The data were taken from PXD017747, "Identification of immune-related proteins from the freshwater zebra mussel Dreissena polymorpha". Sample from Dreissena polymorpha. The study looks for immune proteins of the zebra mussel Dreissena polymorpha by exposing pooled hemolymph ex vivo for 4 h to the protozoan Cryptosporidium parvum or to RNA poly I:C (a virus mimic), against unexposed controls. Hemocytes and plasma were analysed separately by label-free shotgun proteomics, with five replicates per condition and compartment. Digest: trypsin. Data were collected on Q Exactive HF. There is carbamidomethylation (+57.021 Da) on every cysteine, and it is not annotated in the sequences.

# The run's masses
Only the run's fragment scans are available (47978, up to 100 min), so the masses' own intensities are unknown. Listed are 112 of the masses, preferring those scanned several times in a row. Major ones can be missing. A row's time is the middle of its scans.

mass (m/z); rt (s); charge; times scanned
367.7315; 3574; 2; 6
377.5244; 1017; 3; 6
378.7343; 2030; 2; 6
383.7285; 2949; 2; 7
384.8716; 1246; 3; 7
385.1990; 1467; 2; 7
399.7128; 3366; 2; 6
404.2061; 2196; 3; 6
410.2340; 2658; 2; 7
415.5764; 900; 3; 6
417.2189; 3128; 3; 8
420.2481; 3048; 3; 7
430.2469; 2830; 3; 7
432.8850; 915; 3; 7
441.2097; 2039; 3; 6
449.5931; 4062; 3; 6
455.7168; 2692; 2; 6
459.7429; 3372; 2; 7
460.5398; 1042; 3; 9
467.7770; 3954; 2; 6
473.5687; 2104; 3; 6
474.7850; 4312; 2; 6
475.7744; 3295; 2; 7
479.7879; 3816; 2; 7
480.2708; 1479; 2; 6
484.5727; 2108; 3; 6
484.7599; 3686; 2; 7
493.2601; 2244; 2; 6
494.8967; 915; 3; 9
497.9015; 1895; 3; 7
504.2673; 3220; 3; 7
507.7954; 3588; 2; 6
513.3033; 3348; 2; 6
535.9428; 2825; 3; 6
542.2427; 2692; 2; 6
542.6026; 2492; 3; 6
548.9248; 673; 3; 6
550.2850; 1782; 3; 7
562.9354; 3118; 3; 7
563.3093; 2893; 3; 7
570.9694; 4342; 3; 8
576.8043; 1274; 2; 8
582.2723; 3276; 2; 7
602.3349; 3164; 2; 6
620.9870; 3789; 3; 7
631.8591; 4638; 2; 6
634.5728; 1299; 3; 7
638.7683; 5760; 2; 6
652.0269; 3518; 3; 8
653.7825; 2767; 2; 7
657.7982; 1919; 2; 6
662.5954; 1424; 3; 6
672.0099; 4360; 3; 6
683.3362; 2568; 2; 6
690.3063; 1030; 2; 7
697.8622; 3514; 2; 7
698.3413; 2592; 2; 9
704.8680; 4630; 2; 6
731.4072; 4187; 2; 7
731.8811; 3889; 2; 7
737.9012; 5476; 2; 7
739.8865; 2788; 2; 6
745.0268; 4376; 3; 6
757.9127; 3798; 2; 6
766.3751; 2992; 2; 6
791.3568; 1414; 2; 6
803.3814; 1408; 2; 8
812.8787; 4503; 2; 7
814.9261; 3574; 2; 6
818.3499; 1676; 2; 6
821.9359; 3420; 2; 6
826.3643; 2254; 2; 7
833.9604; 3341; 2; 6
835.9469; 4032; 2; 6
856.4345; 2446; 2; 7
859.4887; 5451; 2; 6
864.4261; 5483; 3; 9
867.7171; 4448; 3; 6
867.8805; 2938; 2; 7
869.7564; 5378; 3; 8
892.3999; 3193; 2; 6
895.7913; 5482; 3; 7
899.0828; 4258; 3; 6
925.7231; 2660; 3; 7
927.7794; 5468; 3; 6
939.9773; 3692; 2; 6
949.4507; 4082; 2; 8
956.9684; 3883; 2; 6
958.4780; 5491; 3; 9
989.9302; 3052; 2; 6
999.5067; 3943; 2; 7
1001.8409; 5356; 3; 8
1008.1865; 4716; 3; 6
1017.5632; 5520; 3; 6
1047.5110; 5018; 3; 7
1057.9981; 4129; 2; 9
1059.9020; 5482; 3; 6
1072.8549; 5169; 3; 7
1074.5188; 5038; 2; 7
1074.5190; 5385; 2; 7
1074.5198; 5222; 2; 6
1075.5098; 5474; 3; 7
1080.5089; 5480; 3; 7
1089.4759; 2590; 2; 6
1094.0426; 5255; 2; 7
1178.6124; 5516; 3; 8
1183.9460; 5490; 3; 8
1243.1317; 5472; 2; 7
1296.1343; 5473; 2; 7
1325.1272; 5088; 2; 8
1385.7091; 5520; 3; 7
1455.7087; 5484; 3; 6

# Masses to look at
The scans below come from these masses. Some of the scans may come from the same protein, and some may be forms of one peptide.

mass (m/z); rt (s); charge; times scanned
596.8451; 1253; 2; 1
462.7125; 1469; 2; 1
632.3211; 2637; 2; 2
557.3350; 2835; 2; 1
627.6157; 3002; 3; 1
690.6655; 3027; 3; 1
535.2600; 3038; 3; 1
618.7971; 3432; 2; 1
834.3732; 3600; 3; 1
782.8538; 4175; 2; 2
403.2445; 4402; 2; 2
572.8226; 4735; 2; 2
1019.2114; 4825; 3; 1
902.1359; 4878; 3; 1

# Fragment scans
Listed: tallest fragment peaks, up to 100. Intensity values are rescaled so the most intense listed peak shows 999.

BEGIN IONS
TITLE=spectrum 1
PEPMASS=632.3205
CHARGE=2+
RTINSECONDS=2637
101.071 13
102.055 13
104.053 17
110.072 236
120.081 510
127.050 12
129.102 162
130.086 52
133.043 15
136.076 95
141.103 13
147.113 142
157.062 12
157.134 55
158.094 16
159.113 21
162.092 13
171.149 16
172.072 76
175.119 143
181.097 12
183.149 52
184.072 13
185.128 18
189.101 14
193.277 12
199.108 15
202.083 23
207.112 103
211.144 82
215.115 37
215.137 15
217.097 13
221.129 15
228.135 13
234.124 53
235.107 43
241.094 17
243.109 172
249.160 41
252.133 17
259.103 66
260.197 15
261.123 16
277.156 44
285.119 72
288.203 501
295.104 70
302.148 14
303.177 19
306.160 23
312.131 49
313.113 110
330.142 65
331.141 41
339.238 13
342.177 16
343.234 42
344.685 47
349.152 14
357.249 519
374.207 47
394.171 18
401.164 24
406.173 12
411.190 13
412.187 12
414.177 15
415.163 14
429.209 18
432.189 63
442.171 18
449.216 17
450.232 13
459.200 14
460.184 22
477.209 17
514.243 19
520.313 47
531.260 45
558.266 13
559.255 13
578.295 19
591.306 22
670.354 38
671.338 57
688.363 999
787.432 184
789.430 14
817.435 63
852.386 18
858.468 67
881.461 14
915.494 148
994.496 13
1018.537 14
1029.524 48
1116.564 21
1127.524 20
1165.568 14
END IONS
Suggested sequence: FSNGAVPTSDLR, 0.99
Fragment annotation: 120.081 -> Imm-F; 158.094 -> y1-NH3; 172.072 -> int(NG); 175.119 -> y1; 181.097 -> int(PT-H2O); 184.072 -> int(SN-H2O); 199.108 -> int(PT); 202.083 -> int(SN); 207.112 -> a2; 217.097 -> b2-H2O; 228.135 -> int(GAV); 235.107 -> b2; 241.094 -> int(SNG-H2O); 243.109 -> int(NGA); 259.103 -> int(SNG); 288.203 -> y2; 330.142 -> int(SNGA); 331.141 -> b3-H2O; 342.177 -> int(NGAV); 344.685 -> y6^2; 349.152 -> b3; 401.164 -> int(PTSD); 406.173 -> b4; 449.216 -> a5; 459.200 -> b5-H2O; 460.184 -> b5-NH3; 477.209 -> b5; 558.266 -> b6-H2O; 559.255 -> b6-NH3; 591.306 -> y5; 670.354 -> y6-H2O; 671.338 -> y6-NH3; 688.363 -> y6; 787.432 -> y7; 858.468 -> y8; 915.494 -> y9; 1029.524 -> y10; 1116.564 -> y11

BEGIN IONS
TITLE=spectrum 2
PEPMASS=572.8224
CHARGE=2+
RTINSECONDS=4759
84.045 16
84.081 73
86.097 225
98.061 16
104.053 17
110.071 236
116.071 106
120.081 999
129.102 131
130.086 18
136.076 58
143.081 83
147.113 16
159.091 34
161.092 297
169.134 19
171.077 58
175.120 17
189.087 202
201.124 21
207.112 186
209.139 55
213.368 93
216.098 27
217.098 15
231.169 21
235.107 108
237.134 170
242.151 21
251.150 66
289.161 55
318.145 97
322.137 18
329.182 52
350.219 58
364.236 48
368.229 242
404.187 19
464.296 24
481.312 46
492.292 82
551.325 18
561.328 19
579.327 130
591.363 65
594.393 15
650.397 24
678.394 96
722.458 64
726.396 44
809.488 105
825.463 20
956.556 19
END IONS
Suggested sequence: TSFSGALLHVL, 0.99
Fragment annotation: 86.097 -> Imm-L/I; 110.071 -> Imm-H; 120.081 -> Imm-F; 161.092 -> a2; 171.077 -> b2-H2O; 189.087 -> b2; 207.112 -> int(SF-CO); 209.139 -> int(HV-CO); 216.098 -> int(SGA); 217.098 -> int(SF-H2O); 231.169 -> y2; 235.107 -> int(SF); 237.134 -> int(HV); 242.151 -> int(GAL); 251.150 -> int(LH); 318.145 -> b3-H2O; 322.137 -> int(SFS); 329.182 -> int(SGAL); 350.219 -> y3-H2O; 364.236 -> int(LLH); 368.229 -> y3; 481.312 -> y4; 594.393 -> y5; 722.458 -> y7; 809.488 -> y8; 956.556 -> y9

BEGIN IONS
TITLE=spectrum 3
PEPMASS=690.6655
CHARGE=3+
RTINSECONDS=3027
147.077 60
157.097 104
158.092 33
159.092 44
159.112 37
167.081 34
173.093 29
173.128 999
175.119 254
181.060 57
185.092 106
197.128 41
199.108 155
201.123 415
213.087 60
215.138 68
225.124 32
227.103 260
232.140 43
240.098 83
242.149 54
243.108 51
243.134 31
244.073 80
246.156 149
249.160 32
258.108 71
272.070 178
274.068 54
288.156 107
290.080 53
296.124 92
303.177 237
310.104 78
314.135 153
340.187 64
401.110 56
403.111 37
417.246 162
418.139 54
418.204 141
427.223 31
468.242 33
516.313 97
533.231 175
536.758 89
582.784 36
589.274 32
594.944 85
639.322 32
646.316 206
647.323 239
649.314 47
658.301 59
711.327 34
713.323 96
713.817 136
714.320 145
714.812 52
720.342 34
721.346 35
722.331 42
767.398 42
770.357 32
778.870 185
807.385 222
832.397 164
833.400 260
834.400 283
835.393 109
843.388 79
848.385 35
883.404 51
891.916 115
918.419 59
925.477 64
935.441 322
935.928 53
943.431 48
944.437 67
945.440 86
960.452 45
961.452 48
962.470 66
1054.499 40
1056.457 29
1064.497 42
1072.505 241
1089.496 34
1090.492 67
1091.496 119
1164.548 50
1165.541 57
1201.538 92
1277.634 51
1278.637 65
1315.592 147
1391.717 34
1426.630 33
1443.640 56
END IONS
Suggested sequence: SLSPELQNEHQCMVLER, 0.99
Fragment annotation: 157.097 -> int(SP-CO); 158.092 -> y1-NH3; 167.081 -> int(SP-H2O); 173.128 -> a2; 175.119 -> y1; 185.092 -> int(SP); 199.108 -> int(PE-CO); 201.123 -> b2; 215.138 -> int(EL-CO); 225.124 -> int(EL-H2O); 227.103 -> int(PE); 242.149 -> int(LQ); 243.108 -> int(QN); 243.134 -> int(EL); 288.156 -> b3; 296.124 -> int(SPE-H2O); 314.135 -> int(SPE); 340.187 -> int(PEL); 417.246 -> y3; 468.242 -> int(PELQ); 516.313 -> y4; 536.758 -> y8^2; 594.944 -> y14^3; 658.301 -> y10^2; 711.327 -> int(PELQNE); 713.323 -> y11-H2O^2; 713.817 -> y11-NH3^2; 714.320 -> y11-NH3^2 13C; 722.331 -> y11^2; 770.357 -> y12-NH3^2; 778.870 -> y12^2; 807.385 -> y6; 843.388 -> y13^2; 883.404 -> y14-NH3^2; 891.916 -> y14^2; 918.419 -> y7-NH3; 935.441 -> y7; 1054.499 -> y8-H2O; 1072.505 -> y8; 1201.538 -> y9; 1315.592 -> y10; 1426.630 -> y11-NH3; 1443.640 -> y11
Probable second peptide in the scan: ECEQWLDDAGR (2+), giving 232.140 -> y2; 290.080 -> b2; 303.177 -> y3; 418.204 -> y4; 533.231 -> y5; 646.316 -> y6; 832.397 -> y7; 960.452 -> y8; 1089.496 -> y9

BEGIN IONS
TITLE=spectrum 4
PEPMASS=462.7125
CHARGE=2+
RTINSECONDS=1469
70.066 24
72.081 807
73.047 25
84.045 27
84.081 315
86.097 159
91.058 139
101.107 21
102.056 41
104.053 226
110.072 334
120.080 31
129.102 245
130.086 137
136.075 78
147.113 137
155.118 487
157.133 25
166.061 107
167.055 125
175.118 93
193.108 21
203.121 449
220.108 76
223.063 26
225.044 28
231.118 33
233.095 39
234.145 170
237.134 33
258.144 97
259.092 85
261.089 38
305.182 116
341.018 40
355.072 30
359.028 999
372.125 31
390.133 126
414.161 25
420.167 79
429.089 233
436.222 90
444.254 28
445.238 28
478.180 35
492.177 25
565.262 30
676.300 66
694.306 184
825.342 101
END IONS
Suggested sequence: VMEQ[Deamidated]MASK, 0.99
Fragment annotation: 72.081 -> Imm-V; 84.045 -> Imm-E-H2O; 84.081 -> Imm-K-NH3; 101.107 -> Imm-K; 102.056 -> Imm-E; 104.053 -> Imm-M; 129.102 -> y1-H2O; 130.086 -> y1-NH3; 147.113 -> y1; 203.121 -> a2; 231.118 -> b2; 234.145 -> y2; 305.182 -> y3; 372.125 -> int(MEQ[Deamidated]-H2O); 390.133 -> int(MEQ[Deamidated]); 436.222 -> y4; 565.262 -> y5; 676.300 -> y6-H2O; 694.306 -> y6; 825.342 -> y7

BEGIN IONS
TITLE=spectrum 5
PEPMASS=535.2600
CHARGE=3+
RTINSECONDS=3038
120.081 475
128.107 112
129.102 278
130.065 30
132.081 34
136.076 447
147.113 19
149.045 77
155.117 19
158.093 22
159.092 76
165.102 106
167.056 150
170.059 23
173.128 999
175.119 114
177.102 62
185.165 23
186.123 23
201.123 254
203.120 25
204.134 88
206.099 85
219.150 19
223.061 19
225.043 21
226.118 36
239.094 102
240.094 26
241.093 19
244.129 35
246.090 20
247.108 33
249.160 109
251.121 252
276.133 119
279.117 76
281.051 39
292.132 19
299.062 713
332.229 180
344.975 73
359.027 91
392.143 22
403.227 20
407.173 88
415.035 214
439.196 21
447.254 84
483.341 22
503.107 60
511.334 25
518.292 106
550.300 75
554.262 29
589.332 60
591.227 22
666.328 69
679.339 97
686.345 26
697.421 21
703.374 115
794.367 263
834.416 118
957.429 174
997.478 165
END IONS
Suggested sequence: TVMFQYMNAADKGK, 0.99
Fragment annotation: 120.081 -> Imm-F; 129.102 -> y1-H2O; 136.076 -> Imm-Y; 147.113 -> y1; 173.128 -> a2; 186.123 -> y2-H2O; 201.123 -> b2; 204.134 -> y2; 244.129 -> int(DK); 246.090 -> int(MN); 251.121 -> int(MF-CO); 276.133 -> int(FQ); 279.117 -> int(MF); 292.132 -> int(QY); 332.229 -> y3; 407.173 -> int(MFQ); 439.196 -> int(FQY); 447.254 -> y4; 518.292 -> y5; 554.262 -> y10-H2O^2; 589.332 -> y6; 686.345 -> y7-NH3; 703.374 -> y7; 834.416 -> y8; 997.478 -> y9
Probable second peptide in the scan: IYDEFVER (2+), giving 175.119 -> y1; 403.227 -> y3; 550.300 -> y4; 679.339 -> y5; 794.367 -> y6; 957.429 -> y7

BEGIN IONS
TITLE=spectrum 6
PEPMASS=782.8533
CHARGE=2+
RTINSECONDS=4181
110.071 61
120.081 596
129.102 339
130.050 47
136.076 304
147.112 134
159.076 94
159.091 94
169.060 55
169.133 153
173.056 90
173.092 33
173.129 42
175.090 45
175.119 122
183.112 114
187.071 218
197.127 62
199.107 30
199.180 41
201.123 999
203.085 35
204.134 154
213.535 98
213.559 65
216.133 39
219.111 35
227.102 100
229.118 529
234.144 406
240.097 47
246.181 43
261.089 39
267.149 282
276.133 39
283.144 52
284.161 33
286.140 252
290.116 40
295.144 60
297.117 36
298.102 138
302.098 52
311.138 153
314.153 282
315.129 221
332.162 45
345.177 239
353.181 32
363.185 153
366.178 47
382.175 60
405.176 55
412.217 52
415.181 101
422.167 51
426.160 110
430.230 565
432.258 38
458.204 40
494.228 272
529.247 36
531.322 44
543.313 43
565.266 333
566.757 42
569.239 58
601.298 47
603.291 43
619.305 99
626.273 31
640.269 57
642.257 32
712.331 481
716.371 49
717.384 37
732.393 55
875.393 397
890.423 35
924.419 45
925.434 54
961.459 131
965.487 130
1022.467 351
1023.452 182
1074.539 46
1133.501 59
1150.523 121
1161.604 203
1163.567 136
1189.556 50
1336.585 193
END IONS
Suggested sequence: VEGEQFYFAMESK, 0.99
Fragment annotation: 120.081 -> Imm-F; 129.102 -> y1-H2O; 136.076 -> Imm-Y; 147.112 -> y1; 159.076 -> int(EG-CO); 169.060 -> int(EG-H2O); 175.090 -> int(AM-CO); 187.071 -> int(EG); 201.123 -> a2; 203.085 -> int(AM); 216.133 -> y2-H2O; 219.111 -> int(FA); 229.118 -> b2; 234.144 -> y2; 261.089 -> int(ME); 276.133 -> int(QF); 283.144 -> int(FY-CO); 286.140 -> b3; 297.117 -> int(GEQ-H2O); 311.138 -> int(FY); 315.129 -> int(GEQ); 345.177 -> y3-H2O; 363.185 -> y3; 382.175 -> int(YFA); 405.176 -> int(EQF); 415.181 -> b4; 458.204 -> int(FYF); 494.228 -> y4; 529.247 -> int(FYFA); 565.266 -> y5; 566.757 -> y9-H2O^2; 712.331 -> y6; 875.393 -> y7; 1022.467 -> y8; 1133.501 -> y9-NH3; 1150.523 -> y9; 1336.585 -> y11

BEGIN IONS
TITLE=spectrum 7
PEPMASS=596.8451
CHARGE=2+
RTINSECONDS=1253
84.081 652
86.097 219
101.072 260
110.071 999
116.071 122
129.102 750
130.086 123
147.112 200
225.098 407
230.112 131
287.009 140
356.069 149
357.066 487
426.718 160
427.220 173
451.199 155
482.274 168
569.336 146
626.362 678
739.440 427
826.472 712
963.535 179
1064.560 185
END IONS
Suggested sequence: KTHSIGPISPR, 0.99
Fragment annotation: 84.081 -> Imm-K-NH3; 86.097 -> Imm-L/I; 110.071 -> Imm-H; 225.098 -> int(HS); 482.274 -> y9^2; 569.336 -> y5; 626.362 -> y6; 739.440 -> y7; 826.472 -> y8; 963.535 -> y9; 1064.560 -> y10

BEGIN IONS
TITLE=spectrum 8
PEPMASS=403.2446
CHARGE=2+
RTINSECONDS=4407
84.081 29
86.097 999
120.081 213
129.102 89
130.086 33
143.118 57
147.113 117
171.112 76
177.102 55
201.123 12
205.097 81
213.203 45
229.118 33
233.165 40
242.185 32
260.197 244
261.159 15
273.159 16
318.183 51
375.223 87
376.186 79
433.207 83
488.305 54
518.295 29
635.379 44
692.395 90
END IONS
Suggested sequence: LGFLDLK, 0.99
Fragment annotation: 84.081 -> Imm-K-NH3; 86.097 -> Imm-L/I; 120.081 -> Imm-F; 129.102 -> y1-H2O; 130.086 -> y1-NH3; 143.118 -> a2; 147.113 -> y1; 171.112 -> b2; 177.102 -> int(GF-CO); 201.123 -> int(LD-CO); 205.097 -> int(GF); 229.118 -> int(LD); 233.165 -> int(FL-CO); 242.185 -> y2-H2O; 260.197 -> y2; 261.159 -> int(FL); 318.183 -> b3; 375.223 -> y3; 376.186 -> int(FLD); 433.207 -> int(GFLD); 488.305 -> y4; 635.379 -> y5; 692.395 -> y6

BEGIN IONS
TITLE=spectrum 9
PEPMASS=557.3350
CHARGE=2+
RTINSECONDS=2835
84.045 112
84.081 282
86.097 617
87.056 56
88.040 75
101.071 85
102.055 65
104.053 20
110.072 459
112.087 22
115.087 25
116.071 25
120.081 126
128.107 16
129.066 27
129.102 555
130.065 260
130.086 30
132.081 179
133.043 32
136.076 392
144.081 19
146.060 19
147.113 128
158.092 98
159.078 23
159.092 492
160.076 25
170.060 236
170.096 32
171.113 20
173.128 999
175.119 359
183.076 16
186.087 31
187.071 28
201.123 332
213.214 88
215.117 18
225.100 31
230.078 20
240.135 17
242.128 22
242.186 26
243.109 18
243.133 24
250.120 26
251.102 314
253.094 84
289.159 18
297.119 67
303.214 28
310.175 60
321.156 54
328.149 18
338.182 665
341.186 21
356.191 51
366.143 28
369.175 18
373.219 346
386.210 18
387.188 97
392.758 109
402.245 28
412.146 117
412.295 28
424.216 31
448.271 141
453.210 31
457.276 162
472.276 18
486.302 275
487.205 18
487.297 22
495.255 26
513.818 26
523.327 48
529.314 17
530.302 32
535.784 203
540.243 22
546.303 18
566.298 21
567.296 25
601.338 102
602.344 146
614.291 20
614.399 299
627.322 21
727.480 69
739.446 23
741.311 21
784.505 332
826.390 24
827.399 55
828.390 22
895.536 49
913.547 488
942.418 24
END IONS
Suggested sequence: SIEGLKLPTR, 0.99
Fragment annotation: 84.045 -> Imm-E-H2O; 84.081 -> Imm-K-NH3; 86.097 -> Imm-L/I; 102.055 -> Imm-E; 112.087 -> Imm-R-NH3; 158.092 -> y1-NH3; 159.078 -> int(EG-CO); 171.113 -> int(GL); 173.128 -> a2; 175.119 -> y1; 187.071 -> int(EG); 201.123 -> b2; 242.186 -> int(LK); 243.133 -> int(IE); 356.191 -> y3-NH3; 369.175 -> b4-H2O; 373.219 -> y3; 387.188 -> b4; 392.758 -> y7^2; 412.295 -> int(GLKL); 448.271 -> y8-H2O^2; 457.276 -> y8^2; 486.302 -> y4; 513.818 -> y9^2; 614.399 -> y5; 727.480 -> y6; 784.505 -> y7; 895.536 -> y8-H2O; 913.547 -> y8

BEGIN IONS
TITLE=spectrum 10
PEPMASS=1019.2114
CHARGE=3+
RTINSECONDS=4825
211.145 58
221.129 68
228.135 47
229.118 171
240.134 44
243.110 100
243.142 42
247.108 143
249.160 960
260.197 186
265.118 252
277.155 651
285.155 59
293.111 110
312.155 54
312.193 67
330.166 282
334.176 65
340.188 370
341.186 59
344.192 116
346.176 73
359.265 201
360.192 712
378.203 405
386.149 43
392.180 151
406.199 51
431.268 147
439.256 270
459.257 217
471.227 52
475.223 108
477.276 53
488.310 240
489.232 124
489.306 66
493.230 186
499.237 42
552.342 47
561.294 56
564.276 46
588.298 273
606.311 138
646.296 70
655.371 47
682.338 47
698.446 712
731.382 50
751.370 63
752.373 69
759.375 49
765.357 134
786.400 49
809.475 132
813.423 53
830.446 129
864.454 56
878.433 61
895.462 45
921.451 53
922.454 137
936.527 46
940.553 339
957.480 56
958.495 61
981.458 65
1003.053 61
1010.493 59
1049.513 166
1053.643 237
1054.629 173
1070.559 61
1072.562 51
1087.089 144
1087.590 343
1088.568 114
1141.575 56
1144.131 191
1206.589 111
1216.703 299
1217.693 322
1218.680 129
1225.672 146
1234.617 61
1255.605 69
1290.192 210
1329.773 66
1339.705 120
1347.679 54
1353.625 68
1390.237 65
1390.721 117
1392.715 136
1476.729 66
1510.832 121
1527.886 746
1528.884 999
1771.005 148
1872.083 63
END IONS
Suggested sequence: none found

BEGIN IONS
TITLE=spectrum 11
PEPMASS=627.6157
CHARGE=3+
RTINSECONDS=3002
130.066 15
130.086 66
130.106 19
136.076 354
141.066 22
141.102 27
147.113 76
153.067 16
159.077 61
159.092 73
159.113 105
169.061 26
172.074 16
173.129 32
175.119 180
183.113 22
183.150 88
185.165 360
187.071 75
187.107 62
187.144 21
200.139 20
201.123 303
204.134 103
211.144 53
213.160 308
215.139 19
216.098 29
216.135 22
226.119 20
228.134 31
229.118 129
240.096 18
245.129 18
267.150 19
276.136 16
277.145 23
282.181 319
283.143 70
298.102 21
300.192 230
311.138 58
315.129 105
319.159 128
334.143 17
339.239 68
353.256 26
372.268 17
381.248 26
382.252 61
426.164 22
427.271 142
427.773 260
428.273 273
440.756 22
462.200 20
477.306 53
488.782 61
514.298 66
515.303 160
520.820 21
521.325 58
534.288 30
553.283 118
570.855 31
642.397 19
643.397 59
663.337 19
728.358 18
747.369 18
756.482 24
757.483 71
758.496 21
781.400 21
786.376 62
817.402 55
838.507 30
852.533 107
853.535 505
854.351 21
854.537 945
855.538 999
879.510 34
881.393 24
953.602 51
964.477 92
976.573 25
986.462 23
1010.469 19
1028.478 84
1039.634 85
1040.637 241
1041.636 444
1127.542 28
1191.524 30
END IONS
Compared with scan 6, the neutral mass is about 316.13 Da heavier. The peaks in common include that scan's b2 and y1. Moved by the same mass: that scan's y5 to 881.393 (y8 here), y6 to 1028.478 (y9 here), y7 to 1191.524 (y10 here).
Suggested sequence: VEGEQFYFAM[Oxidation]ESKN[Deamidated]GK, 0.80
Fragment annotation: 130.086 -> y1-NH3; 136.076 -> Imm-Y; 147.113 -> y1; 187.107 -> y2-NH3; 201.123 -> a2; 204.134 -> y2; 229.118 -> b2; 319.159 -> y3; 534.288 -> y5; 663.337 -> y6; 817.402 -> y8-CH4SO; 881.393 -> y8; 964.477 -> y9-CH4SO; 1010.469 -> y9-H2O; 1028.478 -> y9; 1127.542 -> y10-CH4SO; 1191.524 -> y10

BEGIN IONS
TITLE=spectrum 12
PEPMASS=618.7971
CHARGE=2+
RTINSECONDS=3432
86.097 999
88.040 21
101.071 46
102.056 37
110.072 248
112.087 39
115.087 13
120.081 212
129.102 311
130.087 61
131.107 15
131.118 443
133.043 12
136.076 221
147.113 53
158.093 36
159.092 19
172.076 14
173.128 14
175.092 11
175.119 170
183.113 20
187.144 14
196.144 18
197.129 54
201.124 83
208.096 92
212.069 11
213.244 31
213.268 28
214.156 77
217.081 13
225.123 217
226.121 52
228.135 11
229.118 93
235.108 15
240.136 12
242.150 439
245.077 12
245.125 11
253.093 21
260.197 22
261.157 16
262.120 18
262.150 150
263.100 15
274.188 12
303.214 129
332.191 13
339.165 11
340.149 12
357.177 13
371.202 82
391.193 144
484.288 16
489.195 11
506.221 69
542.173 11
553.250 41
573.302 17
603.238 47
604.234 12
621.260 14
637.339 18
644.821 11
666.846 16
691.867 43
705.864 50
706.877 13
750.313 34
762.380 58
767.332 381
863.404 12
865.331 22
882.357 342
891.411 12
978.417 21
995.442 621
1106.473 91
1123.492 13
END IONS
Suggested sequence: LQLDFNDESR, 0.99
Fragment annotation: 86.097 -> Imm-L/I; 88.040 -> Imm-D; 101.071 -> Imm-Q; 102.056 -> Imm-E; 112.087 -> Imm-R-NH3; 120.081 -> Imm-F; 158.093 -> y1-NH3; 175.119 -> y1; 201.124 -> int(LD-CO); 214.156 -> a2; 217.081 -> int(ES); 225.123 -> b2-NH3; 229.118 -> int(LD); 235.108 -> int(DF-CO); 242.150 -> b2; 245.077 -> int(DE); 245.125 -> y2-NH3; 262.120 -> int(FN); 262.150 -> y2; 263.100 -> int(DF); 357.177 -> int(QLD); 391.193 -> y3; 489.195 -> y4-NH3; 506.221 -> y4; 553.250 -> y9-H2O^2; 603.238 -> y5-NH3; 767.332 -> y6; 865.331 -> y7-NH3; 882.357 -> y7; 978.417 -> y8-NH3; 995.442 -> y8; 1106.473 -> y9-NH3; 1123.492 -> y9

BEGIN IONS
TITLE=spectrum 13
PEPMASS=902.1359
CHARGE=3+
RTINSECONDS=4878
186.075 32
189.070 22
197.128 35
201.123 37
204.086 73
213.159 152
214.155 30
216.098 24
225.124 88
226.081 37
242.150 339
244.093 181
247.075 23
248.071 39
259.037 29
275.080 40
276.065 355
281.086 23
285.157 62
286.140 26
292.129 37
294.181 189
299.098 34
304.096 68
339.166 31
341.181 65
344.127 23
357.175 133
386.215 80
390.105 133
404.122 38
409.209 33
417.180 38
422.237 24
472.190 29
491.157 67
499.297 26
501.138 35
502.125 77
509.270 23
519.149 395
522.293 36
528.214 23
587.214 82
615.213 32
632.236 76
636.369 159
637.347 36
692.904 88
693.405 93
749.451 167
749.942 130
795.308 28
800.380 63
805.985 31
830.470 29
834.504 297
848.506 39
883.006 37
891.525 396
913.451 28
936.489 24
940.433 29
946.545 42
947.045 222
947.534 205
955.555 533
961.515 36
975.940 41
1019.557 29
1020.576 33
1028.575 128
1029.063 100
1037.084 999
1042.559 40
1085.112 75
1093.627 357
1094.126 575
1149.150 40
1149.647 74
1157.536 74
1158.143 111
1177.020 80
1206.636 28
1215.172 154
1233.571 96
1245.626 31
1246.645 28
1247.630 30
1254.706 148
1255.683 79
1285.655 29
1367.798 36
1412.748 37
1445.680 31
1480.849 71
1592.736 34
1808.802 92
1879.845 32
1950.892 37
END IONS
Suggested sequence: DCNELYQNGILISGVYPIRLPNR, 0.99
Fragment annotation: 201.123 -> int(IS); 216.098 -> int(NE-CO); 226.081 -> int(NE-H2O); 244.093 -> int(NE); 248.071 -> a2; 275.080 -> int(CN); 276.065 -> b2; 285.157 -> int(NGI); 292.129 -> int(YQ); 339.166 -> int(NEL-H2O); 357.175 -> int(NEL); 386.215 -> y3; 390.105 -> b3; 404.122 -> int(CNE); 491.157 -> a4; 499.297 -> y4; 501.138 -> b4-H2O; 502.125 -> b4-NH3; 519.149 -> b4; 615.213 -> b5-NH3; 632.236 -> b5; 636.369 -> y11^2; 692.904 -> y12^2; 693.405 -> y12^2 13C; 749.451 -> y13^2; 795.308 -> b6; 805.985 -> y14^2; 834.504 -> y15^2; 848.506 -> y7-NH3; 883.006 -> y16-NH3^2; 891.525 -> y16^2; 946.545 -> y17-H2O^2; 947.045 -> y17-NH3^2; 955.555 -> y17^2; 1028.575 -> y18-NH3^2; 1037.084 -> y18^2; 1085.112 -> y19-NH3^2; 1093.627 -> y19^2; 1094.126 -> y19^2 13C; 1149.150 -> y20-H2O^2; 1149.647 -> y20-NH3^2; 1158.143 -> y20^2; 1206.636 -> y21-NH3^2; 1215.172 -> y21^2; 1254.706 -> y11-NH3; 1367.798 -> y12-NH3; 1480.849 -> y13-NH3
Probable second peptide in the scan: IQIGMDVAASEFCKDELYDLDFK (3+), giving 242.150 -> b2; 294.181 -> y2; 409.209 -> y3; 522.293 -> y4; 800.380 -> y6; 1157.536 -> y9; 1592.736 -> y12; 1808.802 -> y14; 1879.845 -> y15; 1950.892 -> y16

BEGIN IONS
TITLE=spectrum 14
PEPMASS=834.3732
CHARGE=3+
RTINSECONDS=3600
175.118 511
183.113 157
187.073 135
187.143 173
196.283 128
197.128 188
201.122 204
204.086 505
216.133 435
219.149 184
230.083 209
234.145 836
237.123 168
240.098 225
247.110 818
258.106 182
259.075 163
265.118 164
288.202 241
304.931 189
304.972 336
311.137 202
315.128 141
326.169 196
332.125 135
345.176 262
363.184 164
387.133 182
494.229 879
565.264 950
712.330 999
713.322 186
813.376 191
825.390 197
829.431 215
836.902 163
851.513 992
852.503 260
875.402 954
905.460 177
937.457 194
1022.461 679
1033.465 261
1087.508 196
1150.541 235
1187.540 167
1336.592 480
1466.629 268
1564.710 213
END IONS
Relative to scan 6, the neutral mass is about 936.41 Da heavier. Shared peaks include that scan's y3, y4, y5, y6, y7, y8, y9 and y11.
Suggested sequence: VM[Oxidation]EQM[Oxidation]ASKVEGEQFYFAMESK, 0.99
Fragment annotation: 183.113 -> b2-CH4SO; 187.073 -> int(EG); 216.133 -> y2-H2O; 234.145 -> y2; 240.098 -> int(EQ-H2O); 247.110 -> b2; 258.106 -> int(EQ); 311.137 -> int(FY); 315.128 -> int(GEQ); 332.125 -> int(AME); 345.176 -> y3-H2O; 363.184 -> y3; 494.229 -> y4; 565.264 -> y5; 712.330 -> y6; 875.402 -> y7; 1022.461 -> y8; 1150.541 -> y9; 1336.592 -> y11; 1564.710 -> y13

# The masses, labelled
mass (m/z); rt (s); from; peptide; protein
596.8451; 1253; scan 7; KTHSIGPISPR; Bleomycin hydrolase (A0A9D4ND52)
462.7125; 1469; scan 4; VMEQ[Deamidated]MASK; Uncharacterized protein (A0A9D4JAM8)
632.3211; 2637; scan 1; FSNGAVPTSDLR; succinate dehydrogenase (A0A9D4NM66)
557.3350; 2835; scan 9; SIEGLKLPTR; Fibrinogen C-terminal domain-containing protein (A0A9D4MU65)
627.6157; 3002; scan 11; VEGEQFYFAM[Oxidation]ESKN[Deamidated]GK (uncertain); Uncharacterized protein (A0A9D4JAM8), if the peptide is right
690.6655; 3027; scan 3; SLSPELQNEHQCMVLER; Fibrinogen C-terminal domain-containing protein (A0A9D4MU65)
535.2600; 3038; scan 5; TVMFQYMNAADKGK; Bleomycin hydrolase (A0A9D4ND52)
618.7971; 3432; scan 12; LQLDFNDESR; Fibrinogen C-terminal domain-containing protein (A0A9D4MU65)
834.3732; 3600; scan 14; VM[Oxidation]EQM[Oxidation]ASKVEGEQFYFAMESK; Uncharacterized protein (A0A9D4JAM8)
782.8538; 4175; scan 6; VEGEQFYFAMESK; Uncharacterized protein (A0A9D4JAM8)
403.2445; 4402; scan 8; LGFLDLK; Bleomycin hydrolase (A0A9D4ND52)
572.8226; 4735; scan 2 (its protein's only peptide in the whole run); TSFSGALLHVL; C1q domain-containing protein (A0A9D4DS48) (rests on one peptide)
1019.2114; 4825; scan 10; unknown; -
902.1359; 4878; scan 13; DCNELYQNGILISGVYPIRLPNR; Fibrinogen C-terminal domain-containing protein (A0A9D4MU65)

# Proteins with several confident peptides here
- Scans 3, 9, 12 and 13: 4 peptides of Fibrinogen C-terminal domain-containing protein (DPMN_007927, A0A9D4MU65). These scans cover residues 34-60, 83-92 and 109-131 of its 390 residues.
- Scans 4, 6 and 14: 3 peptides of Uncharacterized protein (DPMN_154696, A0A9D4JAM8). These scans cover residues 29-49 of its 56 residues. Scan 11 may belong here too.
- Scans 5, 7 and 8: 3 peptides of Bleomycin hydrolase (DPMN_015176, A0A9D4ND52). These scans cover residues 230-243, 252-262 and 349-355 of its 467 residues.